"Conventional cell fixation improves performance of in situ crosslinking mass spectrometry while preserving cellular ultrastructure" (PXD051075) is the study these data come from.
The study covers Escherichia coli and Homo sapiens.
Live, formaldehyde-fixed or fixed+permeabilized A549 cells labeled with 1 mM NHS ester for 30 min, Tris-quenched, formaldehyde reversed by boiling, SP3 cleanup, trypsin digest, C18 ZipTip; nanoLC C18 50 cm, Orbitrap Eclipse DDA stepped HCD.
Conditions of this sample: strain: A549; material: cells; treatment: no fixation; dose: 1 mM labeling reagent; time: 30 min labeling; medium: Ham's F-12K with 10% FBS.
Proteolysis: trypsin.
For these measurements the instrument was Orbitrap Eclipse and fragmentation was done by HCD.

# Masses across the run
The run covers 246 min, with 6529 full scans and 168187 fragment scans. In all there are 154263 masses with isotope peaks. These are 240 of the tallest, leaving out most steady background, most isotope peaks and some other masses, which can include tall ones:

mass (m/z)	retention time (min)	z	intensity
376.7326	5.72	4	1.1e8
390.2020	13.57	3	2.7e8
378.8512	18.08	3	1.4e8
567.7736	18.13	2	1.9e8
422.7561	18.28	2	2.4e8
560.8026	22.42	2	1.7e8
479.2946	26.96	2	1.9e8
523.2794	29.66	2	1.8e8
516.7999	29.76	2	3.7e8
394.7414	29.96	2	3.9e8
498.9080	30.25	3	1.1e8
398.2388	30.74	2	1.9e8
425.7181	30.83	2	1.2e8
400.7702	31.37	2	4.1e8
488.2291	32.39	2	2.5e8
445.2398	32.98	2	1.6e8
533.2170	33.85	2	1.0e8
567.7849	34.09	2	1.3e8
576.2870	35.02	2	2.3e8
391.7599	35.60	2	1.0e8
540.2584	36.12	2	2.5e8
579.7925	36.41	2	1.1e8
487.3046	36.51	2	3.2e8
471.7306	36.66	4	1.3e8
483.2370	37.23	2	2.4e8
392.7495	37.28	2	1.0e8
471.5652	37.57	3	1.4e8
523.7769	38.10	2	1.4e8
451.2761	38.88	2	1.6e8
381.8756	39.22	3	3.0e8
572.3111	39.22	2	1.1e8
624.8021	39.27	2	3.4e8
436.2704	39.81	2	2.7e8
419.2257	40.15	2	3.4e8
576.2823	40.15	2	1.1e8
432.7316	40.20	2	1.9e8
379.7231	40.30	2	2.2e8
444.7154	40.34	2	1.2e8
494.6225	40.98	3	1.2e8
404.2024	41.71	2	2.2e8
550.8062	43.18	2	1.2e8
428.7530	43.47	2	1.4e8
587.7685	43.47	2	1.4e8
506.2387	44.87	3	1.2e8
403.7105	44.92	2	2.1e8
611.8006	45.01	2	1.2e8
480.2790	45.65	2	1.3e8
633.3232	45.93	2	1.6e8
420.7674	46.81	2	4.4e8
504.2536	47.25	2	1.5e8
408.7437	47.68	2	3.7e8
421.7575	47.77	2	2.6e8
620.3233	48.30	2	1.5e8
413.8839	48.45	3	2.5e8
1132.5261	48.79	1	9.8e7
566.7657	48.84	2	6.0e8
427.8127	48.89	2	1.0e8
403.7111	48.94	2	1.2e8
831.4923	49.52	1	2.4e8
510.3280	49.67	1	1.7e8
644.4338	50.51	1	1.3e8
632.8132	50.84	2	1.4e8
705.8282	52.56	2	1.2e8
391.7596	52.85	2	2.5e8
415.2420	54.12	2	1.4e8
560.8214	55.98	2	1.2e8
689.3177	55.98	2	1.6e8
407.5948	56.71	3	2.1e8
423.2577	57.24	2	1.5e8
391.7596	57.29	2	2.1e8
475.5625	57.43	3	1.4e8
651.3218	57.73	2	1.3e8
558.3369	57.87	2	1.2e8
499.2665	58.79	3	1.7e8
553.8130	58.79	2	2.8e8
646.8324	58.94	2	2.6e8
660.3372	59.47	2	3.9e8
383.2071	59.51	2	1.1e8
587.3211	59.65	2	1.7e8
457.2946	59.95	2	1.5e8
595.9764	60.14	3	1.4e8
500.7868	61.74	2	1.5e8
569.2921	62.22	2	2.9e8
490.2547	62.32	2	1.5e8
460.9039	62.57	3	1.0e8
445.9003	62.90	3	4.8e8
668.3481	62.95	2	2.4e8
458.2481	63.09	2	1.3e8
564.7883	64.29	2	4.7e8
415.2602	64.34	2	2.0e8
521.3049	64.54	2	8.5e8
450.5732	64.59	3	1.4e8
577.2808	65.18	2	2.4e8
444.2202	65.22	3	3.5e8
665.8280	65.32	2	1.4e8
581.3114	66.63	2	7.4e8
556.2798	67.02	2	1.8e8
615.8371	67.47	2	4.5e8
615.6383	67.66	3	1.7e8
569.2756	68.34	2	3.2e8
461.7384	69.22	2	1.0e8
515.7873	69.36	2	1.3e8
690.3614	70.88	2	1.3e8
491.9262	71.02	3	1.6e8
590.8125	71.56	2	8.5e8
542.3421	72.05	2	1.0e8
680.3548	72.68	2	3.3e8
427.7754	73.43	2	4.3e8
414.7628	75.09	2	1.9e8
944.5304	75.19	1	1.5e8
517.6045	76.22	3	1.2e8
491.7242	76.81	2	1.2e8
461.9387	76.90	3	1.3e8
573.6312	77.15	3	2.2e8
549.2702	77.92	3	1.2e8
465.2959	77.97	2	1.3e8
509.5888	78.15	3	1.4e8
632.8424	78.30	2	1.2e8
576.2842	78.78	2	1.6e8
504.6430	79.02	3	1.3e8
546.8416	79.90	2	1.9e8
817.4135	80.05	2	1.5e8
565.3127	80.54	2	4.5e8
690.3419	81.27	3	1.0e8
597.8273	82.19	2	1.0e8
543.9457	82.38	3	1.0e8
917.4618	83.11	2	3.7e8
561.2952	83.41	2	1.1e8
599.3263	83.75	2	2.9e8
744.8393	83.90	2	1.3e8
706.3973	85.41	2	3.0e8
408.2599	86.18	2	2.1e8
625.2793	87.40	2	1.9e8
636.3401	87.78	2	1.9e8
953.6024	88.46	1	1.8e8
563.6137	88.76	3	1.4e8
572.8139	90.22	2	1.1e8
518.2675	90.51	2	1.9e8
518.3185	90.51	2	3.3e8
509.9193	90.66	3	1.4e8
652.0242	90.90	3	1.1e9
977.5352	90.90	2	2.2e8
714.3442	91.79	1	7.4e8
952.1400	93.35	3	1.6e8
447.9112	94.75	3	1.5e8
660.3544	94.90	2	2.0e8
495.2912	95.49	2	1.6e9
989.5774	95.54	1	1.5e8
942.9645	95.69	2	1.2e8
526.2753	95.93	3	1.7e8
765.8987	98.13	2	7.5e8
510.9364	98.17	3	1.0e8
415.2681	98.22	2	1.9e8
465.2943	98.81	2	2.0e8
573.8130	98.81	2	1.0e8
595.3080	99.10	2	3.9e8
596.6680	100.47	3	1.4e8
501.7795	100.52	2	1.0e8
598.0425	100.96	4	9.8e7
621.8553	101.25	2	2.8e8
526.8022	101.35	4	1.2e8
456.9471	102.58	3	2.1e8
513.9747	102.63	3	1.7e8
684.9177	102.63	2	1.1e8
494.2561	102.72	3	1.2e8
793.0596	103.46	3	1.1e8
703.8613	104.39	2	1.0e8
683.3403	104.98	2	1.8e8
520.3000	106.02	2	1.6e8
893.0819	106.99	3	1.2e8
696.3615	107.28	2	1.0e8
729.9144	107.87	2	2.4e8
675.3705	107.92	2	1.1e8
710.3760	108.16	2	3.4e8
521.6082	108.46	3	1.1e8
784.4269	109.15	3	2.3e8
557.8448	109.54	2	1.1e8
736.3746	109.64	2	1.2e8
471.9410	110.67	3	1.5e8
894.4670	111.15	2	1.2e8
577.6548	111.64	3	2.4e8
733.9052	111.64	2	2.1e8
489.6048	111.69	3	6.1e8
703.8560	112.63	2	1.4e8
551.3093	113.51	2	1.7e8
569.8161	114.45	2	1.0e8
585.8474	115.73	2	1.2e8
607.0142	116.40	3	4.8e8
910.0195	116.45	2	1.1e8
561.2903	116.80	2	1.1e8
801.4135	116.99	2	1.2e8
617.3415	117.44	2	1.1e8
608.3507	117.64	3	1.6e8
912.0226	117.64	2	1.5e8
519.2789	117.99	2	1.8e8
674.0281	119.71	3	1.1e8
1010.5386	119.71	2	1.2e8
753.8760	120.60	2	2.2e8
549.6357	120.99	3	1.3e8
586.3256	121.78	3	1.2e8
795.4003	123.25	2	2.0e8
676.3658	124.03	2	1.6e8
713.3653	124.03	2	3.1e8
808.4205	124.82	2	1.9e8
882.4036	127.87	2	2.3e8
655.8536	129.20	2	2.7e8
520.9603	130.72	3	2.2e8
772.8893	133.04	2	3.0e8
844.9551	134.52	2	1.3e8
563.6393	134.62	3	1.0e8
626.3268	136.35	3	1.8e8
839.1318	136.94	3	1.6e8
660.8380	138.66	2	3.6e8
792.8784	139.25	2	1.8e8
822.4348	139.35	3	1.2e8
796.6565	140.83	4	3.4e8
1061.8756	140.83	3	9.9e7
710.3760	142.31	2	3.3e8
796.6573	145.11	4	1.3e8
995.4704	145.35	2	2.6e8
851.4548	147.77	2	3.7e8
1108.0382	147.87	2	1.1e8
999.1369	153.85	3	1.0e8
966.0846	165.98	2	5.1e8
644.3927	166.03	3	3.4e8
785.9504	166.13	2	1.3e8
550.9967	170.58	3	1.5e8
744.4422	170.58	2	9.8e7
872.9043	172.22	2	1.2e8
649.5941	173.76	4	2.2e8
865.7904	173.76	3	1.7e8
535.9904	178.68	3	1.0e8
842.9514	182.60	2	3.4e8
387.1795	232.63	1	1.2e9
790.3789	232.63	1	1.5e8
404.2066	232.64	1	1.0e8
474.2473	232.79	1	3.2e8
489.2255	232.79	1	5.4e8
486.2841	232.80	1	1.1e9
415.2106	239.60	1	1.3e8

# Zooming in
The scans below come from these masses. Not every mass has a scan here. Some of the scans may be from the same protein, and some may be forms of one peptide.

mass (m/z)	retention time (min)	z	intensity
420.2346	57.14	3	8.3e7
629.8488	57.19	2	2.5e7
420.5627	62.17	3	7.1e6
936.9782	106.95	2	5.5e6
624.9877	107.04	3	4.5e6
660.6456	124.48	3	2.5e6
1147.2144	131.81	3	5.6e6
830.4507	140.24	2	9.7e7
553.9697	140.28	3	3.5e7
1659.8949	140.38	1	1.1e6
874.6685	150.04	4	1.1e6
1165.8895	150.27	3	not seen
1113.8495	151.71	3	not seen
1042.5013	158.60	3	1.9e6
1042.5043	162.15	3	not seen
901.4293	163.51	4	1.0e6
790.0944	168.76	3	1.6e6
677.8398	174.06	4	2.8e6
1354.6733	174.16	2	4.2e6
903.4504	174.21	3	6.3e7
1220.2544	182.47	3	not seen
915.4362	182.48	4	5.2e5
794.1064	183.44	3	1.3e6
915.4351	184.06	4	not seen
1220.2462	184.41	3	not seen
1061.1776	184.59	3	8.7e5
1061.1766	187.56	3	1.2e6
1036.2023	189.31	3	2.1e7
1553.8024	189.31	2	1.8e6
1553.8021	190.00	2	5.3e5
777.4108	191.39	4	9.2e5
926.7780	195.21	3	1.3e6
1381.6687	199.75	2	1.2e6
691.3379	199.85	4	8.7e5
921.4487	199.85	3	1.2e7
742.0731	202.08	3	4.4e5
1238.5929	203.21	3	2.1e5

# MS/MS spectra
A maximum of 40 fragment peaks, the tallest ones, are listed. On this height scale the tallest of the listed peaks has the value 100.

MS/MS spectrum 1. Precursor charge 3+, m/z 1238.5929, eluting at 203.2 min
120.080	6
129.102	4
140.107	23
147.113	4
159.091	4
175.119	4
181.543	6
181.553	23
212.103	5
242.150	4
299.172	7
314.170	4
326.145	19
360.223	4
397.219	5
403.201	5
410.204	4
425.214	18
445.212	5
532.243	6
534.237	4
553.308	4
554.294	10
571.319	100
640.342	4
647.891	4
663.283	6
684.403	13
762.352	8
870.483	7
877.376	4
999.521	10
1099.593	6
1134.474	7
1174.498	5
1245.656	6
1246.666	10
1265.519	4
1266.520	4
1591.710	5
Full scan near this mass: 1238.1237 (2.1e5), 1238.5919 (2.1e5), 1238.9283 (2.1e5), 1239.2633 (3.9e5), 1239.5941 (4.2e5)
Interpreted peaks: {"571.319": "y5", "326.145": "int. PNN", "425.214": "int. PNNV", "684.403": "y6", "554.294": "y5-NH3", "999.521": "y8", "762.352": "b6", "299.172": "int. NK[Propionyl]", "1134.474": "b9", "870.483": "y7", "532.243": "int. SMK[Propionyl]E", "663.283": "b5", "1245.656": "y10", "120.080": "imm. F", "397.219": "int. WIP", "212.103": "int. PN", "403.201": "int. SMK[Propionyl]", "1591.710": "b13", "445.212": "int. MK[Propionyl]E", "1266.520": "b10 M+1", "314.170": "int. K[Propionyl]E", "877.376": "b7", "1265.519": "b10", "129.102": "y1-H2O", "159.091": "imm. W", "360.223": "y3", "534.237": "b4", "410.204": "int. YFV", "147.113": "y1"}
Peptide: MSMK[Propionyl]EVDEQMLNVQNK[Propionyl]NSSYFVEWIPNNVK
How sure: very weak
From: Tubulin beta chain (TUBB, P07437) (or a close relative), if the peptide is right

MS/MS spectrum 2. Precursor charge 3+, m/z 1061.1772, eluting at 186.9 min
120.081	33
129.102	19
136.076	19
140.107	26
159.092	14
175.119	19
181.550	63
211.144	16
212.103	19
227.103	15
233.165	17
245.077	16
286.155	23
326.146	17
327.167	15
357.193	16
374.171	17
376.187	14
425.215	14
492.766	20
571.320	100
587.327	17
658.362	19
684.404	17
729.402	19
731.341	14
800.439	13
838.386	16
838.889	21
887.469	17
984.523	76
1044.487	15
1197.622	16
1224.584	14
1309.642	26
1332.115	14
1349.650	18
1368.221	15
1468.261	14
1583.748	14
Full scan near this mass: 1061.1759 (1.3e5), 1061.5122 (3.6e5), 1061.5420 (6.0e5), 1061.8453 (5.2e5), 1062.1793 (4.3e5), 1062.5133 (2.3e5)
Interpreted peaks: {"571.320": "y5", "120.081": "imm. F", "129.102": "y1-H2O", "136.076": "imm. Y", "684.404": "y6", "326.146": "int. PNN", "159.092": "imm. W", "425.215": "int. PNNV", "376.187": "int. FVE"}
Peptide: EVDEQMLN[Deamidated]VQNK[Propionyl]NSSYFVEWIPNNVK
How sure: very weak
Next best: EVDEQMLNVQN[Deamidated]K[Propionyl]NSSYFVEWIPNNVK, very weak; EVDEQMLNVQNK[Propionyl]N[Deamidated]SSYFVEWIPNNVK, very weak
From: Tubulin beta chain (TUBB, P07437) (or a close relative), if the peptide is right

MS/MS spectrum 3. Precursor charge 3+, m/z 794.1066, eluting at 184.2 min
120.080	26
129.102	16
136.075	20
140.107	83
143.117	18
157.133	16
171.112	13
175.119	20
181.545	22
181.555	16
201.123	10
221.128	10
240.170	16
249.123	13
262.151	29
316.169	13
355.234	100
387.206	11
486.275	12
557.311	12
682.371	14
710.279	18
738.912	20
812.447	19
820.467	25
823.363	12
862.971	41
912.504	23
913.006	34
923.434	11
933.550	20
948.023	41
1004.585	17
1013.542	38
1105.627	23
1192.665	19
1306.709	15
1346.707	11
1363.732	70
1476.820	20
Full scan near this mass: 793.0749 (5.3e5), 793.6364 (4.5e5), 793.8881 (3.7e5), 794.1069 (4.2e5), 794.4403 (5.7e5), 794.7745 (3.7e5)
Interpreted peaks: {"355.234": "b3", "1363.732": "y12", "948.023": "y17++", "862.971": "y15++", "1013.542": "y18++", "913.006": "y16++ M+1", "120.080": "imm. F", "820.467": "y6", "1105.627": "y9", "912.504": "y16++", "1476.820": "y13", "738.912": "y13++", "175.119": "y1", "933.550": "y7", "1192.665": "y10", "812.447": "y14++", "143.117": "a2", "1004.585": "y8", "1306.709": "y11", "682.371": "y12++", "316.169": "int. K[Propionyl]M", "249.123": "int. TF", "171.112": "b2", "486.275": "b4", "557.311": "b5", "1346.707": "y12-NH3", "387.206": "int. K[Propionyl]MA", "201.123": "int. VT", "221.128": "int. TF-CO"}
Peptide: GLK[Propionyl]MAVTFIGNSTAIQELFKR
How sure: strong
From: Tubulin beta chain (TUBB, P07437)

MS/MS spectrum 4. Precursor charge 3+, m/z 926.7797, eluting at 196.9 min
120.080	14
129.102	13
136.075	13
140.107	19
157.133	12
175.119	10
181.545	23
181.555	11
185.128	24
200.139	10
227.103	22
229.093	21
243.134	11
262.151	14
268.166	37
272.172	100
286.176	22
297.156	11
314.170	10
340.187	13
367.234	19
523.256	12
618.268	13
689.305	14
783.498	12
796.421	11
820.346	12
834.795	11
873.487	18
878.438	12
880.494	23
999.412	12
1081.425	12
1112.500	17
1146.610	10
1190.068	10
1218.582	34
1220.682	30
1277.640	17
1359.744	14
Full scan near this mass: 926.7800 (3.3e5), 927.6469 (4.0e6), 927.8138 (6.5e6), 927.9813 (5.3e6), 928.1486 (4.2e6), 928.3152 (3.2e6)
Interpreted peaks: {"272.172": "y2", "268.166": "b3-H2O", "185.128": "b2", "286.176": "b3", "227.103": "int. PE", "367.234": "b4-H2O", "689.305": "y6", "120.080": "imm. F", "618.268": "y5", "340.187": "int. PEL", "157.133": "a2", "1081.425": "y9", "820.346": "y7", "243.134": "int. EL", "175.119": "y1"}
Peptide: ALTVPELTQQVFDAK[Propionyl]NM[Oxidation]MAAC[Carbamidomethyl]DPR
How sure: very weak
From: Tubulin beta chain (TUBB, P07437), if the peptide is right

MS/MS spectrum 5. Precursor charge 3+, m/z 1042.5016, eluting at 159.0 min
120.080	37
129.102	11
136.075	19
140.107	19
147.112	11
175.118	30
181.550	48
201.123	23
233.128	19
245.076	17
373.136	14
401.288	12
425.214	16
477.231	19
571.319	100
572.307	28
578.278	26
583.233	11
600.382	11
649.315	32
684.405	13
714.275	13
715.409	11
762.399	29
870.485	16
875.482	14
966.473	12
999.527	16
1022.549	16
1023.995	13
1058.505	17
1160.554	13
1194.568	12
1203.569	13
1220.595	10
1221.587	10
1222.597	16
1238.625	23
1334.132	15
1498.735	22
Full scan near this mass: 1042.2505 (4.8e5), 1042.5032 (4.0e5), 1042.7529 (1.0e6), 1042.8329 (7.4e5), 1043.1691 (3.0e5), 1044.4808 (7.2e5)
Interpreted peaks: {"571.319": "y5", "120.080": "imm. F", "201.123": "a2", "1498.735": "y25++", "136.075": "imm. Y", "425.214": "int. PNNV", "870.485": "y7", "999.527": "y8", "373.136": "int. DEQ", "714.275": "b6-H2O", "684.405": "y6", "583.233": "b5-H2O", "129.102": "y1-H2O", "147.112": "y1"}
Peptide: EVDEQMLNVQNKN[Deamidated]SSYFVEWIPNNVK
How sure: very weak
Next best: EVDEQMLNVQN[Deamidated]KNSSYFVEWIPNNVK, very weak; EVDEQMLN[Deamidated]VQNKNSSYFVEWIPNNVK, very weak
From: Tubulin beta chain (TUBB, P07437) (or a close relative), if the peptide is right

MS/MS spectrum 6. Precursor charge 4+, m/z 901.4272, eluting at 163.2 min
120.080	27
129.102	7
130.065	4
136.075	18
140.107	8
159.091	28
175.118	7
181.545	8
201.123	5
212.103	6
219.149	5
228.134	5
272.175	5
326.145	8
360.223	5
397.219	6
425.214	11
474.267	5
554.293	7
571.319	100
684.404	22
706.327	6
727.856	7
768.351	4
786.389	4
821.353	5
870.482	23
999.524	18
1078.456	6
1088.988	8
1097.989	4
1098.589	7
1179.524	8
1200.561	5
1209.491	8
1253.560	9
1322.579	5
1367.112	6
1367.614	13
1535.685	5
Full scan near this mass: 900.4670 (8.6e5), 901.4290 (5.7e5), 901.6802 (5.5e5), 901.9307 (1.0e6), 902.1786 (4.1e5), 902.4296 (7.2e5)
Interpreted peaks: {"571.319": "y5", "159.091": "imm. W", "120.080": "imm. F", "870.482": "y7", "684.404": "y6", "999.524": "y8", "136.075": "imm. Y", "1367.614": "b23++ M+1", "425.214": "int. PNNV", "326.145": "int. PNN", "1088.988": "b19-H2O++", "1179.524": "b20++", "1209.491": "b10", "129.102": "y1-H2O", "1098.589": "y9", "554.293": "y5-NH3", "706.327": "b6", "212.103": "int. PN", "1078.456": "b9", "1367.112": "b23++", "1322.579": "b11", "228.134": "int. LN", "821.353": "b7", "360.223": "y3", "1535.685": "b13", "474.267": "y4", "1097.989": "b19++", "768.351": "b13++"}
Peptide: MSMKEVDEQMLNVQNKN[Deamidated]SSYFVEWIPNNVK
How sure: weak
Next best: MSMKEVDEQMLNVQN[Deamidated]KNSSYFVEWIPNNVK, weak
From: Tubulin beta chain (TUBB, P07437) (or a close relative)

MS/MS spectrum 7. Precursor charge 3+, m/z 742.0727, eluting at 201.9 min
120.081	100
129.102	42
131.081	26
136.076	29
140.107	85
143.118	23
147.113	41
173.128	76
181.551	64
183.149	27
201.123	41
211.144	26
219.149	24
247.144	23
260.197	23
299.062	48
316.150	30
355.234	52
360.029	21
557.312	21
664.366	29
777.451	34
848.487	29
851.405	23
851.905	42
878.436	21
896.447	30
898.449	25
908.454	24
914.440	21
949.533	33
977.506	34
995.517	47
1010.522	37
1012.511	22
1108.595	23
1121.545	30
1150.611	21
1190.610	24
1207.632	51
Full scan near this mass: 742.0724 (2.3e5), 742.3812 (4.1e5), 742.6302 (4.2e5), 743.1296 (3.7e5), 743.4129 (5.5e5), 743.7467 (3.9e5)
Interpreted peaks: {"120.081": "imm. F", "355.234": "b3", "1207.632": "y11", "129.102": "y1-H2O", "147.113": "y1", "777.451": "y6", "949.533": "y8", "848.487": "y7", "664.366": "y5", "1190.610": "y11-NH3", "143.118": "a2", "1150.611": "y10", "557.312": "b5"}
Peptide: GLK[Propionyl]MAVTFIGNSTAIQELFK
How sure: weak
From: Tubulin beta chain (TUBB, P07437), if the peptide is right

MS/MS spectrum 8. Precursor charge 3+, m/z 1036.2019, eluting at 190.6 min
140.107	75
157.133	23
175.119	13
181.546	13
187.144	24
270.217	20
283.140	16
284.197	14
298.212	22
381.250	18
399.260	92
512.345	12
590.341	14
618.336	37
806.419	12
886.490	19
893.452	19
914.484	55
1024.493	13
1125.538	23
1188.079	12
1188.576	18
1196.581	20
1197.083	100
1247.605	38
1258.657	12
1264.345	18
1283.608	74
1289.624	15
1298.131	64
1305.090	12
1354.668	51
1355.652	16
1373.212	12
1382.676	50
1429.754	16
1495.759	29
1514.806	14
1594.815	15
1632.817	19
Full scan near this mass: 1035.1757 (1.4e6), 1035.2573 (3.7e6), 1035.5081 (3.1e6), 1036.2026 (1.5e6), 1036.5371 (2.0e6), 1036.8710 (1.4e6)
Interpreted peaks: {"1197.083": "y22++", "399.260": "b3", "1283.608": "y12", "1298.131": "y24++", "1354.668": "y25++", "1382.676": "y13", "1247.605": "y23++", "1495.759": "y14", "187.144": "a2", "1125.538": "y10", "298.212": "int. LK[Propionyl]", "1196.581": "y11", "270.217": "int. LK[Propionyl]-CO", "1632.817": "y15", "893.452": "y8", "1188.576": "y22-NH3++", "381.250": "b3-H2O", "1594.815": "b14-NH3", "1289.624": "y24-NH3++", "1024.493": "y9", "175.119": "y1", "512.345": "b4", "806.419": "y7", "1188.079": "y22-H2O++"}
Peptide: TLK[Propionyl]LTTPTYGDLNHLVSATMSGVTTC[Carbamidomethyl]LR
How sure: strong
From: Tubulin beta chain (TUBB, P07437) (or a close relative)

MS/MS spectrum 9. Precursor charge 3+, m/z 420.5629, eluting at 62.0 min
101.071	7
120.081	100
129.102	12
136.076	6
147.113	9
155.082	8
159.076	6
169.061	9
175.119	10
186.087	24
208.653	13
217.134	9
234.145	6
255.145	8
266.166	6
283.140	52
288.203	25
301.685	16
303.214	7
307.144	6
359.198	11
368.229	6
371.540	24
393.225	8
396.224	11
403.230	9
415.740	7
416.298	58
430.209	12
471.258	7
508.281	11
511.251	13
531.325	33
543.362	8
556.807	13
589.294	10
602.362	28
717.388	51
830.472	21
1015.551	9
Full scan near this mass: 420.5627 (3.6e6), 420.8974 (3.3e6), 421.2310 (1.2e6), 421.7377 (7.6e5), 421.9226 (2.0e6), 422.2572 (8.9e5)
Interpreted peaks: {"120.081": "imm. F", "416.298": "y3", "283.140": "int. PGQ", "717.388": "y6", "531.325": "y4", "602.362": "y5", "371.540": "y10+++", "186.087": "int. GQ", "830.472": "y7", "301.685": "y5++", "208.653": "y3++", "511.251": "int. PGQLN[Deamidated]", "556.807": "y10++", "129.102": "y1-H2O", "430.209": "b4", "359.198": "y6++", "508.281": "y9++", "396.224": "int. PGQL", "1015.551": "y9", "217.134": "a2", "147.113": "y1", "155.082": "int. PG", "101.071": "imm. Q", "415.740": "y7++", "303.214": "y2", "471.258": "y8-NH3++", "266.166": "y4++"}
Peptide: FPGQLN[Deamidated]ADLRK
How sure: very strong
From: Tubulin beta chain (TUBB, P07437) (or a close relative)

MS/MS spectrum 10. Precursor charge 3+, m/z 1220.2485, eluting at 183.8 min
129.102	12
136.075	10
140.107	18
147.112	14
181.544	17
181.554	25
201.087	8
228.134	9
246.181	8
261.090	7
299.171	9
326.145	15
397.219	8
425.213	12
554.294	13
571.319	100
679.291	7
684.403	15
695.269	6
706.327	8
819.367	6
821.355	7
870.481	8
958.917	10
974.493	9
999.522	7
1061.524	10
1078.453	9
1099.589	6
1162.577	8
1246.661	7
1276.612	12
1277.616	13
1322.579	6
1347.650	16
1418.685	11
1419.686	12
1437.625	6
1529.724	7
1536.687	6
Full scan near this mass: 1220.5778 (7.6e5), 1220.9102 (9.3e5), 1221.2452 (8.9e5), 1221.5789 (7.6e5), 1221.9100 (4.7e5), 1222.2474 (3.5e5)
Interpreted peaks: {"571.319": "y5", "326.145": "int. PNN", "684.403": "y6", "147.112": "y1", "554.294": "y5-NH3", "425.213": "int. PNNV", "1419.686": "y23++", "129.102": "y1-H2O", "136.075": "imm. Y", "228.134": "int. VQ", "1078.453": "b9", "299.171": "int. NK[Propionyl]", "246.181": "y2", "870.481": "y7", "706.327": "b6", "821.355": "b7", "999.522": "y8", "1322.579": "b11", "1536.687": "b13"}
Peptide: MSMKEVDEQMLN[Deamidated]VQNK[Propionyl]NSSYFVEWIPNNVK
How sure: very weak
From: Tubulin beta chain (TUBB, P07437) (or a close relative), if the peptide is right

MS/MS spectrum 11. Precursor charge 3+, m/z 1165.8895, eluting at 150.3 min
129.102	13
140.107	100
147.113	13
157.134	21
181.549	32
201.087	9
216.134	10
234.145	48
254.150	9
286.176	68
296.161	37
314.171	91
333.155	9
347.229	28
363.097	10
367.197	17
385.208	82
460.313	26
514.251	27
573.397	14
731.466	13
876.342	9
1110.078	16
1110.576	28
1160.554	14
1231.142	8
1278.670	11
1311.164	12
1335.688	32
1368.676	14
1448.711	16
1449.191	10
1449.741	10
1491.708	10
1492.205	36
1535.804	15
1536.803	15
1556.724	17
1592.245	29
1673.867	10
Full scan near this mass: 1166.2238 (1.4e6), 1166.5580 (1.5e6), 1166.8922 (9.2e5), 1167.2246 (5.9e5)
Interpreted peaks: {"314.171": "b2", "385.208": "b3", "286.176": "a2", "234.145": "y2", "296.161": "b2-H2O", "1335.688": "y15", "1110.576": "y23++ M+1", "347.229": "y3", "514.251": "b4", "460.313": "y4", "157.134": "a1", "367.197": "b3-H2O", "1110.078": "y23++", "1536.803": "y17 M+1", "1535.804": "y17", "573.397": "y5", "731.466": "y7", "129.102": "y1-H2O", "147.113": "y1", "1278.670": "y14", "363.097": "int. SC[Carbamidomethyl]D", "216.134": "y2-H2O", "1491.708": "y29++", "876.342": "b7", "201.087": "int. EA", "333.155": "int. QGF"}
Peptide: K[Propionyl]EAESC[Carbamidomethyl]DC[Carbamidomethyl]LQGFQLTHSLGGGTGSGMGTLLISK
How sure: very weak
Next best: K[Propionyl]EAESC[Carbamidomethyl]DC[Carbamidomethyl]LQGFQLTHSLGGGTGSGMGTLLLSK, very weak
From: Tubulin beta chain (TUBB, P07437) (or a close relative), if the peptide is right

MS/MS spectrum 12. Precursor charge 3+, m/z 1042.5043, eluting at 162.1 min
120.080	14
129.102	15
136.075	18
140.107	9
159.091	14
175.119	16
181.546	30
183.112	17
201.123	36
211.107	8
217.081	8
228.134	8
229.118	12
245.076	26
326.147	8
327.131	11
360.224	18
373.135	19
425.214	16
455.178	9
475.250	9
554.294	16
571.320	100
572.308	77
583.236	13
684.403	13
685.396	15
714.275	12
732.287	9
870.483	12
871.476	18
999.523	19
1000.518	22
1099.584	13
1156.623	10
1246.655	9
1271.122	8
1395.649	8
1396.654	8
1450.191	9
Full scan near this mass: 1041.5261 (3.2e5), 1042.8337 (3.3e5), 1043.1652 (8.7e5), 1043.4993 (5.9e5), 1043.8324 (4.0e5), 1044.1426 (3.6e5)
Interpreted peaks: {"572.308": "y5", "201.123": "a2", "245.076": "int. DE", "1000.518": "y8", "373.135": "int. DEQ", "136.075": "imm. Y", "871.476": "y7", "360.224": "y3", "129.102": "y1-H2O", "685.396": "y6", "120.080": "imm. F", "159.091": "imm. W", "583.236": "b5-H2O", "1099.584": "y9", "229.118": "b2", "714.275": "b6-H2O", "327.131": "int. PN[Deamidated]N", "1246.655": "y10", "455.178": "b4-H2O", "732.287": "b6", "475.250": "y4", "228.134": "int. LN", "211.107": "b2-H2O", "217.081": "int. DE-CO"}
Peptide: EVDEQMLNVQNKNSSYFVEWIPN[Deamidated]NVK
How sure: strong
From: Tubulin beta chain (TUBB, P07437) (or a close relative)

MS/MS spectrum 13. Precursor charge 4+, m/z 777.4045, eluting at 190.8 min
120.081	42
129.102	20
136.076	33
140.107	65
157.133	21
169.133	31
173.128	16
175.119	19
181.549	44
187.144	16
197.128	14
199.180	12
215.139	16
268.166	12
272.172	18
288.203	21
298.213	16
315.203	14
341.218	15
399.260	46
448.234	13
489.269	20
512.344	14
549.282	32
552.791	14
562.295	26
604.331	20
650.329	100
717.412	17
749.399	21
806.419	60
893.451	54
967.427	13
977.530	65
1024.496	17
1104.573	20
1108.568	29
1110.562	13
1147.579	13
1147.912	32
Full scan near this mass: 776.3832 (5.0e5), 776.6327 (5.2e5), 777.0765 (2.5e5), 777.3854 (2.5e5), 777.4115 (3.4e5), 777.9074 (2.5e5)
Interpreted peaks: {"650.329": "y5", "806.419": "y7", "893.451": "y8", "399.260": "b3", "136.076": "imm. Y", "549.282": "y4", "288.203": "y2", "749.399": "y6", "175.119": "y1", "1024.496": "y9", "187.144": "a2", "215.139": "b2", "298.213": "int. LK[Propionyl]", "197.128": "b2-H2O", "512.344": "b4", "448.234": "y3"}
Peptide: TLK[Propionyl]LTTPTYGDLNHLVSATMSGVTTC[Carbamidomethyl]LR
How sure: weak
From: Tubulin beta chain (TUBB, P07437) (or a close relative), if the peptide is right

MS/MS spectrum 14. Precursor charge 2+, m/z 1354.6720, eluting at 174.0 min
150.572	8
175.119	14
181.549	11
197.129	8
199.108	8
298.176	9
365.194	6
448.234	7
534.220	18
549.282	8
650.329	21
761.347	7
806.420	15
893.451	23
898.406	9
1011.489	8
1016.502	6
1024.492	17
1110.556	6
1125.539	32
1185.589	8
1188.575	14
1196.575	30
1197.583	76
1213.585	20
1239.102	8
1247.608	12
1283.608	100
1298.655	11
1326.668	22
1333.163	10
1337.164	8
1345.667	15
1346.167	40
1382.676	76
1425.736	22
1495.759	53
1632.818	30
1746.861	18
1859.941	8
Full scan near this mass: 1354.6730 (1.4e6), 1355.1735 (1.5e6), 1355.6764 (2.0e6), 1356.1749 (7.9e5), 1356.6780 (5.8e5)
Compared with scan 8, this peptide measures about 398.25 Da lighter. Recurring here: scan 8's y9, y10, y11, y12, y13, y14, y15 and y23++.
Interpreted peaks: {"1283.608": "y12", "1382.676": "y13", "1495.759": "y14", "1346.167": "p-NH3++", "1125.539": "y10", "1196.575": "y11", "1632.818": "y15", "893.451": "y8", "1425.736": "b13", "1326.668": "b12", "650.329": "y5", "1213.585": "b11", "534.220": "int. PTYGD", "1746.861": "y16", "1024.492": "y9", "1345.667": "p-H2O++", "806.420": "y7", "175.119": "y1", "1188.575": "y22-NH3++", "1247.608": "y23++", "298.176": "b3-H2O", "197.129": "b2-H2O", "549.282": "y4", "1239.102": "y23-NH3++", "1185.589": "a11", "1859.941": "y17", "199.108": "int. TP", "448.234": "y3", "365.194": "int. LNH", "1016.502": "y19++"}
Peptide: LTTPTYGDLNHLVSATMSGVTTC[Carbamidomethyl]LR
How sure: very strong
From: Tubulin beta chain (TUBB, P07437) (or a close relative)

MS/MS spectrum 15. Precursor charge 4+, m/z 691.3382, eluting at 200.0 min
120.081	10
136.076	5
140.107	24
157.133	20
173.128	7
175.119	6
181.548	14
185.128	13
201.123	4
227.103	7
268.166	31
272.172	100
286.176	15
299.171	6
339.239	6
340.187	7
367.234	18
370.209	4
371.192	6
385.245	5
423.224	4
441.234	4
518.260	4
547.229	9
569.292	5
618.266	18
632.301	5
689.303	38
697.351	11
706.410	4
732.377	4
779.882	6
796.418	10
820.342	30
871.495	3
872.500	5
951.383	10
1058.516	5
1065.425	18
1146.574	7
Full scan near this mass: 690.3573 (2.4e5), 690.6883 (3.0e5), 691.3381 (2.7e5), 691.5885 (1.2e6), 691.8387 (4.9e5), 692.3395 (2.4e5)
Interpreted peaks: {"272.172": "y2", "689.303": "y6", "268.166": "b3-H2O", "820.342": "y7", "157.133": "a2", "1065.425": "y9", "367.234": "b4-H2O", "618.266": "y5", "286.176": "b3", "185.128": "b2", "697.351": "int. PELTQQ", "120.081": "imm. F", "951.383": "y8", "547.229": "y4", "340.187": "int. PEL", "227.103": "int. PE", "173.128": "int. TV-CO", "175.119": "y1", "371.192": "int. DAK[Propionyl]", "299.171": "int. K[Propionyl]N", "569.292": "int. PELTQ", "385.245": "b4", "441.234": "int. PELT", "706.410": "b7-H2O", "201.123": "int. TV", "518.260": "int. FDAK[Propionyl]", "370.209": "int. AK[Propionyl]N"}
Peptide: ALTVPELTQQVFDAK[Propionyl]NMMAAC[Carbamidomethyl]DPR
How sure: weak
From: Tubulin beta chain (TUBB, P07437), if the peptide is right

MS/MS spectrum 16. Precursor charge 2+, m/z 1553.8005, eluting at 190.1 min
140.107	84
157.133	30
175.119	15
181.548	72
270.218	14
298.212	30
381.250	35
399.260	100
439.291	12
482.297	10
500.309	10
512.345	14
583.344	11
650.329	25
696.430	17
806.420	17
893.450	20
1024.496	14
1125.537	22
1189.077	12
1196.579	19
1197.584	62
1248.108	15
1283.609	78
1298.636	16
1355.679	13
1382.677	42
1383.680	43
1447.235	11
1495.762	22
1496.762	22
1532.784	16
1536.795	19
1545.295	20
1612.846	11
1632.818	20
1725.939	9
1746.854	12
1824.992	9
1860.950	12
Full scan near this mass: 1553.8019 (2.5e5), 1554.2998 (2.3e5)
The same neutral mass as scan 8, at another charge. Recurring here: that scan's y8, y9, y10, y11, y12, y13, y14 and y15.
Interpreted peaks: {"399.260": "b3", "1283.609": "y12", "1383.680": "y13 M+1", "1382.677": "y13", "381.250": "b3-H2O", "298.212": "int. LK[Propionyl]", "650.329": "y5", "1496.762": "y14 M+1", "1495.762": "y14", "1125.537": "y10", "1545.295": "p-NH3++", "1632.818": "y15", "893.450": "y8", "1196.579": "y11", "806.420": "y7", "696.430": "b6-H2O", "175.119": "y1", "512.345": "b4", "270.218": "int. LK[Propionyl]-CO", "1024.496": "y9", "1746.854": "y16", "500.309": "int. K[Propionyl]LTT"}
Peptide: TLK[Propionyl]LTTPTYGDLNHLVSATMSGVTTC[Carbamidomethyl]LR
How sure: strong
From: Tubulin beta chain (TUBB, P07437) (or a close relative)

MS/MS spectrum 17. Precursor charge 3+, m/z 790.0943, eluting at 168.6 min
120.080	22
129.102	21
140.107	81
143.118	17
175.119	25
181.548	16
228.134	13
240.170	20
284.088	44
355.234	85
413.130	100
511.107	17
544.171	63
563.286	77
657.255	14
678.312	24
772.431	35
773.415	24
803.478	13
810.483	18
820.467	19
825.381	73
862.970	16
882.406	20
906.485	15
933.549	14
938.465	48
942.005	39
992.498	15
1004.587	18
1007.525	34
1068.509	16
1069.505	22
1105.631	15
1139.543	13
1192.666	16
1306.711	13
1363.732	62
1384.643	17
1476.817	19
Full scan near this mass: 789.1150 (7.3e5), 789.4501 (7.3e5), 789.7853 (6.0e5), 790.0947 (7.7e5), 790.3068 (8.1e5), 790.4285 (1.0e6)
Against scan 3, this peptide measures about 12.04 Da lighter. The peaks in common include scan 3's y7, y8, y9, y10, y11, y12, y13 and y15++.
Interpreted peaks: {"1363.732": "y12", "175.119": "y1", "120.080": "imm. F", "1476.817": "y13", "820.467": "y6", "1004.587": "y8", "1192.666": "y10", "862.970": "y15++", "1105.631": "y9", "933.549": "y7", "1306.711": "y11"}
Peptide: [Formyl]-GLKM[Oxidation]AVTFIGNSTAIQELFKR
How sure: weak
Next best: GLK[Formyl]M[Oxidation]AVTFIGNSTAIQELFKR, very weak
From: Tubulin beta chain (TUBB, P07437)

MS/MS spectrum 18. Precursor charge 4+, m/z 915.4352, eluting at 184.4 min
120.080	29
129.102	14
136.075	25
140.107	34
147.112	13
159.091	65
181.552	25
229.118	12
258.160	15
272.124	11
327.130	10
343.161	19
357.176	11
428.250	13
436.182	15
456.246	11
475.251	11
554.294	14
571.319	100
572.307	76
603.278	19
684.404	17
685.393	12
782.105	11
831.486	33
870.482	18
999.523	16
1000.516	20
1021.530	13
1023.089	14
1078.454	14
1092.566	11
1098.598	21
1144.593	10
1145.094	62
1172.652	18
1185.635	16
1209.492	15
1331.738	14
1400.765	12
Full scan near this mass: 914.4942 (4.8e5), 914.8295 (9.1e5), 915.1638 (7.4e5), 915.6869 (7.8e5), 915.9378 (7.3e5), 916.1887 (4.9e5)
Interpreted peaks: {"571.319": "y5", "159.091": "imm. W", "120.080": "imm. F", "136.075": "imm. Y", "1098.598": "y9", "343.161": "int. N[Deamidated]VQ", "870.482": "y7", "684.404": "y6", "999.523": "y8", "1209.492": "b10", "129.102": "y1-H2O", "554.294": "y5-NH3", "1078.454": "b9", "147.112": "y1", "456.246": "int. LN[Deamidated]VQ"}
Peptide: MSMKEVDEQMLN[Deamidated]VQNK[Propionyl]NSSYFVEWIPNNVK
How sure: very weak
Next best: MSMKEVDEQMLNVQN[Deamidated]K[Propionyl]NSSYFVEWIPNNVK, very weak; MSMKEVDEQMLNVQNK[Propionyl]N[Deamidated]SSYFVEWIPNNVK, very weak
From: Tubulin beta chain (TUBB, P07437) (or a close relative), if the peptide is right

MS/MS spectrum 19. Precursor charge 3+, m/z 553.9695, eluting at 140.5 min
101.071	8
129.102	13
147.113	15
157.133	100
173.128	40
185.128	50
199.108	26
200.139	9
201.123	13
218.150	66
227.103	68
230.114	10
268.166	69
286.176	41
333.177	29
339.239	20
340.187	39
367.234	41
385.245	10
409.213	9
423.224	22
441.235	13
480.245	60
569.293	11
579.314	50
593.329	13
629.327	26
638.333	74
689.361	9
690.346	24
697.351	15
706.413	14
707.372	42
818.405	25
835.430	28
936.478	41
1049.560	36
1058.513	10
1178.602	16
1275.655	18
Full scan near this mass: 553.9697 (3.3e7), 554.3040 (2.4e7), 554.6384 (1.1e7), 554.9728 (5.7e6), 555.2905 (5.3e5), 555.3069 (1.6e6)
Interpreted peaks: {"157.133": "a2", "638.333": "y11++", "268.166": "b3-H2O", "227.103": "int. PE", "218.150": "y2", "480.245": "y4", "579.314": "y5", "185.128": "b2", "707.372": "y6", "286.176": "b3", "367.234": "b4-H2O", "936.478": "y8", "340.187": "int. PEL", "1049.560": "y9", "333.177": "y3", "835.430": "y7", "199.108": "int. PE-CO", "629.327": "y11-H2O++", "818.405": "y7-NH3", "690.346": "y6-NH3", "1275.655": "y11", "1178.602": "y10", "147.113": "y1", "697.351": "int. PELTQQ", "706.413": "b7-H2O", "201.123": "y2-NH3", "593.329": "b6-H2O", "441.235": "int. PELT", "129.102": "y1-H2O", "569.293": "int. PELTQ", "230.114": "int. TQ", "385.245": "b4", "200.139": "y2-H2O", "409.213": "y7-H2O++", "689.361": "y6-H2O", "101.071": "imm. Q"}
Peptide: ALTVPELTQQVFDAK
How sure: very strong
From: Tubulin beta chain (TUBB, P07437)

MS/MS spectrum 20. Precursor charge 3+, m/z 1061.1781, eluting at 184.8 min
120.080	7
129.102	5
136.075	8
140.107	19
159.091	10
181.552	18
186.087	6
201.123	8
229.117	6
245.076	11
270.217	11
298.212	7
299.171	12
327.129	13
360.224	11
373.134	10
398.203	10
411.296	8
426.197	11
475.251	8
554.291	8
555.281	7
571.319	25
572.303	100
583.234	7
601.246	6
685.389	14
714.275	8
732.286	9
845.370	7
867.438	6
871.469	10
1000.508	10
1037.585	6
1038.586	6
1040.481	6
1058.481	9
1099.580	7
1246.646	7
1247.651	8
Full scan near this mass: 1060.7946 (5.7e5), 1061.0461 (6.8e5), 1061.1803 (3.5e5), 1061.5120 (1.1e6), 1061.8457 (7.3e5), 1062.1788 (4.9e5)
Interpreted peaks: {"572.303": "y5", "685.389": "y6", "327.129": "int. PN[Deamidated]N", "299.171": "int. NK[Propionyl]", "360.224": "y3", "245.076": "int. DE", "426.197": "int. PN[Deamidated]NV", "1000.508": "y8", "373.134": "int. DEQ", "159.091": "imm. W", "871.469": "y7", "1058.481": "b9", "732.286": "b6", "136.075": "imm. Y", "201.123": "a2", "714.275": "b6-H2O", "475.251": "y4", "1247.651": "y10 M+1", "1246.646": "y10", "1099.580": "y9", "120.080": "imm. F", "583.234": "b5-H2O", "555.281": "y5-NH3", "845.370": "b7", "601.246": "b5", "229.117": "b2", "129.102": "y1-H2O"}
Peptide: EVDEQMLNVQNK[Propionyl]NSSYFVEWIPN[Deamidated]NVK
How sure: very weak
From: Tubulin beta chain (TUBB, P07437) (or a close relative), if the peptide is right

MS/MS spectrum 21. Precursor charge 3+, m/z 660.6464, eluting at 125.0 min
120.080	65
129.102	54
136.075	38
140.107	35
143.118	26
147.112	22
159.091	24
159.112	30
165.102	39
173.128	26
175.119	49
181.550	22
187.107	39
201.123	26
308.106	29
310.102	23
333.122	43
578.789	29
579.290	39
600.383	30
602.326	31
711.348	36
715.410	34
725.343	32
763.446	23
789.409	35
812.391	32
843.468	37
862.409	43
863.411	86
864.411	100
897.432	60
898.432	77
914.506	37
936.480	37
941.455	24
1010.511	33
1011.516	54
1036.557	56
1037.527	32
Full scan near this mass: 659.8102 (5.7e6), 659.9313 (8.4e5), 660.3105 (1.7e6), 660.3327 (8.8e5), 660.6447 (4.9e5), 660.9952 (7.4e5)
Interpreted peaks: {"129.102": "y1-H2O", "715.410": "y6", "602.326": "y5", "147.112": "y1"}
Peptide: MSMK[Propionyl]EVDEQMLNVQNK
How sure: very weak
From: Tubulin beta chain (TUBB, P07437) (or a close relative), if the peptide is right

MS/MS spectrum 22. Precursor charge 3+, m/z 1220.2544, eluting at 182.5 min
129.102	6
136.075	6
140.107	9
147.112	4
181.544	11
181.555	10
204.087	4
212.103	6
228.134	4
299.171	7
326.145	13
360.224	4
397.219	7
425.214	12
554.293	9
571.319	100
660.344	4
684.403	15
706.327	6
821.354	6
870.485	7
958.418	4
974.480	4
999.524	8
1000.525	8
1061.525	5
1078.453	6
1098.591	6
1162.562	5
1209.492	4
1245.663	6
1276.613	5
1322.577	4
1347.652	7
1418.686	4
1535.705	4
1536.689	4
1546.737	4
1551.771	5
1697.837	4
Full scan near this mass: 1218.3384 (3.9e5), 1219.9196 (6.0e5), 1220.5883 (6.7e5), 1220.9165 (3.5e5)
Interpreted peaks: {"571.319": "y5", "684.403": "y6", "326.145": "int. PNN", "425.214": "int. PNNV", "554.293": "y5-NH3", "1000.525": "y8 M+1", "999.524": "y8", "299.171": "int. NK[Propionyl]", "870.485": "y7", "1098.591": "y9", "129.102": "y1-H2O", "706.327": "b6", "136.075": "imm. Y", "1078.453": "b9", "1245.663": "y10", "212.103": "int. PN", "821.354": "b7", "147.112": "y1", "360.224": "y3", "1209.492": "b10", "1322.577": "b11", "228.134": "int. LN"}
Peptide: MSMKEVDEQMLNVQNK[Propionyl]NSSYFVEWIPNNVK isolated at M+1
How sure: weak
From: Tubulin beta chain (TUBB, P07437) (or a close relative), if the peptide is right

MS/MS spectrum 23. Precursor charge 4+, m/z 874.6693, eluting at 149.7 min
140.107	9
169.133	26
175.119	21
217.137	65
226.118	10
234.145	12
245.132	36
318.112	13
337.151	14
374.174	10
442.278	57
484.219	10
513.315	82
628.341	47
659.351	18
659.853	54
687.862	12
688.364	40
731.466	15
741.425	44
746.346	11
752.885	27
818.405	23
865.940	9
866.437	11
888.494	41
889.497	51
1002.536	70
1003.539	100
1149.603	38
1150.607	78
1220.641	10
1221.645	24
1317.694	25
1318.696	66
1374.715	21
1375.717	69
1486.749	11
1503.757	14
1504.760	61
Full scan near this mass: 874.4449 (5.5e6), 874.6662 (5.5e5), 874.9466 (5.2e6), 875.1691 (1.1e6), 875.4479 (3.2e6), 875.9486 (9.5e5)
Interpreted peaks: {"1317.694": "y15-H2O", "1221.645": "y13", "659.351": "y15-H2O++", "731.466": "y7", "234.145": "y2"}
Peptide: K[Propionyl]EAESC[Carbamidomethyl]DC[Carbamidomethyl]LQGFQLTHSLGGGTGSGMGTLLISK
How sure: very weak
Next best: K[Propionyl]EAESC[Carbamidomethyl]DC[Carbamidomethyl]LQGFQLTHSLGGGTGSGMGTLLLSK, very weak
From: Tubulin beta chain (TUBB, P07437) (or a close relative), if the peptide is right

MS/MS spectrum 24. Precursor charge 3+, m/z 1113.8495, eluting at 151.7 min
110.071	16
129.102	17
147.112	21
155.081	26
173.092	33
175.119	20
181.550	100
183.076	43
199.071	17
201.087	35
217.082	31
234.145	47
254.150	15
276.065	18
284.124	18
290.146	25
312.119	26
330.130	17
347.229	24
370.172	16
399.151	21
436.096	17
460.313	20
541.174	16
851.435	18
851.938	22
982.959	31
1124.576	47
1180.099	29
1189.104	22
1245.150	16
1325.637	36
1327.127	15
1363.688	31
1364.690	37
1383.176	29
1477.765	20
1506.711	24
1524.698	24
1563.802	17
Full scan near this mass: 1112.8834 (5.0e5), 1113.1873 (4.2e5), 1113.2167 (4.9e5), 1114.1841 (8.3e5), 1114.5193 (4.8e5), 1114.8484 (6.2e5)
Interpreted peaks: {"234.145": "y2", "183.076": "b2-H2O", "1364.690": "y15 M+1", "201.087": "b2", "173.092": "a2", "1363.688": "y15", "312.119": "b3-H2O", "347.229": "y3", "147.112": "y1", "399.151": "b4-H2O", "460.313": "y4", "436.096": "int. C[Carbamidomethyl]DC[Carbamidomethyl]", "1563.802": "y17", "330.130": "b3", "129.102": "y1-H2O", "110.071": "imm. H"}
Peptide: EAESC[Carbamidomethyl]DC[Carbamidomethyl]LQGFQLTHSLGGGTGS[Formyl]GMGTLLISK
How sure: very weak
Next best: EAESC[Carbamidomethyl]DC[Carbamidomethyl]LQGFQLTHSLGGGTGS[Formyl]GMGTLLLSK, very weak
From: Tubulin beta chain (TUBB, P07437) (or a close relative), if the peptide is right

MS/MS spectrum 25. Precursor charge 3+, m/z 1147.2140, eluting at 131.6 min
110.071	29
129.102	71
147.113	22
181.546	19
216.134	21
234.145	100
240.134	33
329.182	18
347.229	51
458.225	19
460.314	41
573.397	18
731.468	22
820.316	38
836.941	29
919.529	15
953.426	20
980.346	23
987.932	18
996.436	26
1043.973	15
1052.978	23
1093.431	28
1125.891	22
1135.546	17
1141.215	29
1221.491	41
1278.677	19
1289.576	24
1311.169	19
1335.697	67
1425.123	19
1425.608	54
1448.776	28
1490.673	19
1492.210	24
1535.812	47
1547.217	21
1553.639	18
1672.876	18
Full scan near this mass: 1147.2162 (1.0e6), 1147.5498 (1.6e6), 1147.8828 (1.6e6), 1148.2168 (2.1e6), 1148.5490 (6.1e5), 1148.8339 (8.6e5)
Interpreted peaks: {"234.145": "y2", "129.102": "y1-H2O", "1335.697": "y15", "1425.608": "b28-NH3++", "347.229": "y3", "1535.812": "y17", "460.314": "y4", "1221.491": "b10", "820.316": "b7", "240.134": "b2-H2O", "836.941": "y18++", "1141.215": "p-H2O+++", "110.071": "imm. H", "1448.776": "y16", "1093.431": "b9", "996.436": "b17++", "1289.576": "b25++", "1052.978": "b18++", "980.346": "b8", "147.113": "y1", "731.468": "y7", "1547.217": "b30++", "216.134": "y2-H2O", "1278.677": "y14", "1425.123": "b28-H2O++", "458.225": "b4", "1490.673": "b29++", "1672.876": "y18", "1553.639": "b13", "573.397": "y5", "329.182": "b3", "919.529": "y9", "1043.973": "b18-H2O++"}
Peptide: KEAESC[Carbamidomethyl]DC[Carbamidomethyl]LQGFQLTHSLGGGTGSGMGTLLISK
How sure: weak
Next best: KEAESC[Carbamidomethyl]DC[Carbamidomethyl]LQGFQLTHSLGGGTGSGMGTLLLSK, weak
From: Tubulin beta chain (TUBB, P07437) (or a close relative)

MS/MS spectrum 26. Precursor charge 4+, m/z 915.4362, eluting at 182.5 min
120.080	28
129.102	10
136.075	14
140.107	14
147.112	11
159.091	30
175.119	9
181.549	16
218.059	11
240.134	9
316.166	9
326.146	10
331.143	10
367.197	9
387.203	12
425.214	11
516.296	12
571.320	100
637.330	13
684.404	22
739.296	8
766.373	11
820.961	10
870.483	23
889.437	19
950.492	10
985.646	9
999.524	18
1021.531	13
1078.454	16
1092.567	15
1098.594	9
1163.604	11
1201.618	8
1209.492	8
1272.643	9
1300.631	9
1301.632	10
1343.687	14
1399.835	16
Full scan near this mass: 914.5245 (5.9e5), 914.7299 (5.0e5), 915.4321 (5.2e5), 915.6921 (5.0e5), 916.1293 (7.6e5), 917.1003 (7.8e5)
Interpreted peaks: {"571.320": "y5", "159.091": "imm. W", "120.080": "imm. F", "870.483": "y7", "684.404": "y6", "999.524": "y8", "1078.454": "b9", "136.075": "imm. Y", "147.112": "y1", "425.214": "int. PNNV", "129.102": "y1-H2O", "326.146": "int. PNN", "1098.594": "y9", "1209.492": "b10"}
Peptide: MSMKEVDEQMLN[Deamidated]VQNK[Propionyl]NSSYFVEWIPNNVK
How sure: very weak
Next best: MSMKEVDEQMLNVQN[Deamidated]K[Propionyl]NSSYFVEWIPNNVK, very weak; MSMKEVDEQMLNVQNK[Propionyl]N[Deamidated]SSYFVEWIPNNVK, very weak
From: Tubulin beta chain (TUBB, P07437) (or a close relative), if the peptide is right

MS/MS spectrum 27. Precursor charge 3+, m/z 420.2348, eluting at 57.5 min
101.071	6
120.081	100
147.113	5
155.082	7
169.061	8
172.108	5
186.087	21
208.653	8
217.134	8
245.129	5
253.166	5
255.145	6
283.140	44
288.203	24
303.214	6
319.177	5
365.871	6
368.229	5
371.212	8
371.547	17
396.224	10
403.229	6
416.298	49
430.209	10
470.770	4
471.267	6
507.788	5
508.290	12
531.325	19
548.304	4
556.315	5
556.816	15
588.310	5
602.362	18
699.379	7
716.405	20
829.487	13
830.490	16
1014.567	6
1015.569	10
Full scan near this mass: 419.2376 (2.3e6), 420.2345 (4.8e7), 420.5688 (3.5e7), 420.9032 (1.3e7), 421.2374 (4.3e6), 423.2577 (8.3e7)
Against scan 9, the neutral mass is about 0.98 Da lighter. Shared peaks include scan 9's b4, y1, y2, y3, y3++, y4 and y5. Moved by the same mass, divided by the ion's charge: that scan's y6 to 716.405, y7 to 829.487, y9 to 1014.567, y9++ to 507.788, y10++ to 556.315.
Interpreted peaks: {"120.081": "imm. F", "416.298": "y3", "283.140": "int. PGQ", "186.087": "int. GQ", "716.405": "y6", "531.325": "y4", "602.362": "y5", "829.487": "y7", "430.209": "b4", "396.224": "int. PGQL", "217.134": "a2", "371.212": "y10+++", "208.653": "y3++", "699.379": "y6-NH3", "155.082": "int. PG", "101.071": "imm. Q", "303.214": "y2", "1014.567": "y9", "556.315": "y10++", "507.788": "y9++", "147.113": "y1", "245.129": "b2"}
Peptide: FPGQLNADLRK
How sure: very strong
From: Tubulin beta chain (TUBB, P07437) (or a close relative)

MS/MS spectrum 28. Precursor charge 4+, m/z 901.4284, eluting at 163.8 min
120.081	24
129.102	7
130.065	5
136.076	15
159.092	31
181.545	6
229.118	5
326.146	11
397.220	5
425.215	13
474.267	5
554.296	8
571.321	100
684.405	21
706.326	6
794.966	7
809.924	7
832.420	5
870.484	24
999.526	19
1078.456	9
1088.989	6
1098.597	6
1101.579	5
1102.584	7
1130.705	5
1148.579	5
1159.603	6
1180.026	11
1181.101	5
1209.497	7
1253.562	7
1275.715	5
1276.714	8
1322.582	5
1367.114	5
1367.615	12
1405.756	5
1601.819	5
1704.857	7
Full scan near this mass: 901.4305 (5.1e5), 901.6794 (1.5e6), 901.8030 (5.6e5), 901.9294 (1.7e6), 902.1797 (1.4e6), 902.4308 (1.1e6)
Interpreted peaks: {"571.321": "y5", "159.092": "imm. W", "120.081": "imm. F", "870.484": "y7", "684.405": "y6", "999.526": "y8", "136.076": "imm. Y", "425.215": "int. PNNV", "1367.615": "b23++ M+1", "326.146": "int. PNN", "1078.456": "b9", "554.296": "y5-NH3", "129.102": "y1-H2O", "1209.497": "b10", "1098.597": "y9", "1088.989": "b19-H2O++", "706.326": "b6", "1322.582": "b11", "1367.114": "b23++", "474.267": "y4", "229.118": "int. EV"}
Peptide: MSMKEVDEQMLNVQNKN[Deamidated]SSYFVEWIPNNVK
How sure: very weak
Next best: MSMKEVDEQMLNVQN[Deamidated]KNSSYFVEWIPNNVK, very weak; MSMKEVDEQMLN[Deamidated]VQNKNSSYFVEWIPNNVK, very weak
From: Tubulin beta chain (TUBB, P07437) (or a close relative), if the peptide is right

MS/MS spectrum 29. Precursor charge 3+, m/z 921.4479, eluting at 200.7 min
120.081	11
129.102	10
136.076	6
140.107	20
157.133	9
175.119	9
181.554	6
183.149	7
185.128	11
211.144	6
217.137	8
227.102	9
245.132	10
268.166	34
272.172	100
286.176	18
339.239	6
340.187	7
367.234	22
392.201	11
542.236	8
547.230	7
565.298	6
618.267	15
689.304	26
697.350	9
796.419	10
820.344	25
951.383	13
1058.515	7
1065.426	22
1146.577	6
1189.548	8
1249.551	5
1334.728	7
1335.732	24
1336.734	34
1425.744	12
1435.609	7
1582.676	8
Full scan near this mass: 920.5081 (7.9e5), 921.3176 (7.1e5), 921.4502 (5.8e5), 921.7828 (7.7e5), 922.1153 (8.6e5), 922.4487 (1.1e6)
Relative to scan 19, this peptide measures about 1102.44 Da heavier. Shared peaks include scan 19's b2 and b3. Moved by the same mass, divided by the ion's charge: scan 19's y1 to 1249.551 (y10 here), y3 to 1435.609 (y12 here), y4 to 1582.676 (y13 here), y11++ to 1189.548 (y20++ here).
Interpreted peaks: {"272.172": "y2", "268.166": "b3-H2O", "689.304": "y6", "820.344": "y7", "1065.426": "y9", "367.234": "b4-H2O", "286.176": "b3", "618.267": "y5", "951.383": "y8", "120.081": "imm. F", "185.128": "b2", "157.133": "a2", "175.119": "y1", "697.350": "int. PELTQQ", "227.102": "int. PE", "1582.676": "y13", "1189.548": "y20++", "547.230": "y4", "1435.609": "y12", "340.187": "int. PEL", "1249.551": "y10"}
Peptide: ALTVPELTQQVFDAK[Propionyl]NMMAAC[Carbamidomethyl]DPR
How sure: strong
From: Tubulin beta chain (TUBB, P07437)

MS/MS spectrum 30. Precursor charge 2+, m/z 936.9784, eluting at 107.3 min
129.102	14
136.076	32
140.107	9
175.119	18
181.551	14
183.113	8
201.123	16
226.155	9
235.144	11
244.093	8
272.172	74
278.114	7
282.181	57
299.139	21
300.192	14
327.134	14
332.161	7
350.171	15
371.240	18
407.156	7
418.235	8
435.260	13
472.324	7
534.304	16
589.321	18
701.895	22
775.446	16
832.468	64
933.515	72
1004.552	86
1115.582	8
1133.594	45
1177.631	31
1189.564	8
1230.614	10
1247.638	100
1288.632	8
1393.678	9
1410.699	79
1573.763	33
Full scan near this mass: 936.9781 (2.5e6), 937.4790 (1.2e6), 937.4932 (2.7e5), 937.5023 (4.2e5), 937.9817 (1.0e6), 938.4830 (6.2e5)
Interpreted peaks: {"1247.638": "y11", "1004.552": "y9", "1410.699": "y12", "272.172": "y2", "933.515": "y8", "832.468": "y7", "282.181": "b3-H2O", "1133.594": "y10", "1573.763": "y13", "136.076": "imm. Y", "299.139": "int. YY-CO", "371.240": "y3", "175.119": "y1", "201.123": "b2", "775.446": "y6", "534.304": "y4", "350.171": "int. SVY", "327.134": "int. YY", "300.192": "b3", "1230.614": "y11-NH3", "1393.678": "y12-NH3", "1115.582": "y10-H2O", "244.093": "int. NE", "183.113": "b2-H2O", "278.114": "int. YN", "332.161": "int. SVY-H2O", "407.156": "int. YNE"}
Peptide: ISVYYNEATGGK[Propionyl]YVPR
How sure: strong
From: Tubulin beta chain (TUBB, P07437)

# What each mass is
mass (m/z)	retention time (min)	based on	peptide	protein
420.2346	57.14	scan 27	FPGQLNADLRK	TUBB (or a close relative)
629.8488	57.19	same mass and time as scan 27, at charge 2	FPGQLNADLRK	TUBB (or a close relative)
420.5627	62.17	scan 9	FPGQLN[Deamidated]ADLRK	TUBB (or a close relative)
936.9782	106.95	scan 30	ISVYYNEATGGK[Propionyl]YVPR	TUBB
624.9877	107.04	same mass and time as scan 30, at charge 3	ISVYYNEATGGK[Propionyl]YVPR	TUBB
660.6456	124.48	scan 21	MSMK[Propionyl]EVDEQMLNVQNK (only a guess)	TUBB (or a close relative), if the peptide is right
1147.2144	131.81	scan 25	KEAESC[Carbamidomethyl]DC[Carbamidomethyl]LQGFQLTHSLGGGTGSGMGTLLISK (I or L uncertain)	TUBB (or a close relative)
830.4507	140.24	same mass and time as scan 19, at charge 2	ALTVPELTQQVFDAK	TUBB
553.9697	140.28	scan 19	ALTVPELTQQVFDAK	TUBB
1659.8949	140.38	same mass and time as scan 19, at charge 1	ALTVPELTQQVFDAK	TUBB
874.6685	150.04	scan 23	K[Propionyl]EAESC[Carbamidomethyl]DC[Carbamidomethyl]LQGFQLTHSLGGGTGSGMGTLLISK (only a guess)	TUBB (or a close relative), if the peptide is right
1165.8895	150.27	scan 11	K[Propionyl]EAESC[Carbamidomethyl]DC[Carbamidomethyl]LQGFQLTHSLGGGTGSGMGTLLISK (only a guess)	TUBB (or a close relative), if the peptide is right
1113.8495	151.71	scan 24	EAESC[Carbamidomethyl]DC[Carbamidomethyl]LQGFQLTHSLGGGTGS[Formyl]GMGTLLISK (only a guess)	TUBB (or a close relative), if the peptide is right
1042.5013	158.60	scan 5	EVDEQMLNVQNKN[Deamidated]SSYFVEWIPNNVK (only a guess)	TUBB (or a close relative), if the peptide is right
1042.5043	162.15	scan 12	EVDEQMLNVQNKNSSYFVEWIPN[Deamidated]NVK	TUBB (or a close relative)
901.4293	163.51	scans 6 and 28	MSMKEVDEQMLNVQNKN[Deamidated]SSYFVEWIPNNVK (site uncertain)	TUBB (or a close relative)
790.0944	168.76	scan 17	[Formyl]-GLKM[Oxidation]AVTFIGNSTAIQELFKR (site uncertain)	TUBB
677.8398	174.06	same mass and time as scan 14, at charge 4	LTTPTYGDLNHLVSATMSGVTTC[Carbamidomethyl]LR	TUBB (or a close relative)
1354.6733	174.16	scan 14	LTTPTYGDLNHLVSATMSGVTTC[Carbamidomethyl]LR	TUBB (or a close relative)
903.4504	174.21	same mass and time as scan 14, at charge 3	LTTPTYGDLNHLVSATMSGVTTC[Carbamidomethyl]LR	TUBB (or a close relative)
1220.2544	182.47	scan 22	MSMKEVDEQMLNVQNK[Propionyl]NSSYFVEWIPNNVK isolated at M+1 (only a guess)	TUBB (or a close relative), if the peptide is right
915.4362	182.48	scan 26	MSMKEVDEQMLN[Deamidated]VQNK[Propionyl]NSSYFVEWIPNNVK (only a guess)	TUBB (or a close relative), if the peptide is right
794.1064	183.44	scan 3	GLK[Propionyl]MAVTFIGNSTAIQELFKR	TUBB
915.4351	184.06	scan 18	MSMKEVDEQMLN[Deamidated]VQNK[Propionyl]NSSYFVEWIPNNVK (only a guess)	TUBB (or a close relative), if the peptide is right
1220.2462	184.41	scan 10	MSMKEVDEQMLN[Deamidated]VQNK[Propionyl]NSSYFVEWIPNNVK (only a guess)	TUBB (or a close relative), if the peptide is right
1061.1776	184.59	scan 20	EVDEQMLNVQNK[Propionyl]NSSYFVEWIPN[Deamidated]NVK (only a guess)	TUBB (or a close relative), if the peptide is right
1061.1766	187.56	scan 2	EVDEQMLN[Deamidated]VQNK[Propionyl]NSSYFVEWIPNNVK (only a guess)	TUBB (or a close relative), if the peptide is right
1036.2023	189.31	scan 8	TLK[Propionyl]LTTPTYGDLNHLVSATMSGVTTC[Carbamidomethyl]LR	TUBB (or a close relative)
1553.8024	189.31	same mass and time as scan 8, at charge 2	TLK[Propionyl]LTTPTYGDLNHLVSATMSGVTTC[Carbamidomethyl]LR	TUBB (or a close relative)
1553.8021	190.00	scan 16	TLK[Propionyl]LTTPTYGDLNHLVSATMSGVTTC[Carbamidomethyl]LR	TUBB (or a close relative)
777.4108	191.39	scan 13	TLK[Propionyl]LTTPTYGDLNHLVSATMSGVTTC[Carbamidomethyl]LR (only a guess)	TUBB (or a close relative), if the peptide is right
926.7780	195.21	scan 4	ALTVPELTQQVFDAK[Propionyl]NM[Oxidation]MAAC[Carbamidomethyl]DPR (only a guess)	TUBB, if the peptide is right
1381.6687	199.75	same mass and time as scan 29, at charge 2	ALTVPELTQQVFDAK[Propionyl]NMMAAC[Carbamidomethyl]DPR	TUBB
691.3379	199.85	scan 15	ALTVPELTQQVFDAK[Propionyl]NMMAAC[Carbamidomethyl]DPR (only a guess)	TUBB, if the peptide is right
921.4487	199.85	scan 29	ALTVPELTQQVFDAK[Propionyl]NMMAAC[Carbamidomethyl]DPR	TUBB
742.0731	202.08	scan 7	GLK[Propionyl]MAVTFIGNSTAIQELFK (only a guess)	TUBB, if the peptide is right
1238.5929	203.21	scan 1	MSMK[Propionyl]EVDEQMLNVQNK[Propionyl]NSSYFVEWIPNNVK (only a guess)	TUBB (or a close relative), if the peptide is right

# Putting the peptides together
- Scans 3, 6, 8, 9, 12, 14, 16, 17, 19, 25, 27, 29 and 30: 10 peptides of Tubulin beta chain (TUBB, P07437). These scans cover residues 47-62, 122-154, 214-252, 283-306, 321-350 and 360-380 of its 444 residues. 6 of the peptides could also come from a close relative. Scans 1, 2, 4, 5, 7, 10, 11, 13, 15, 18, 20, 21, 22, 23, 24, 26 and 28 may belong here too.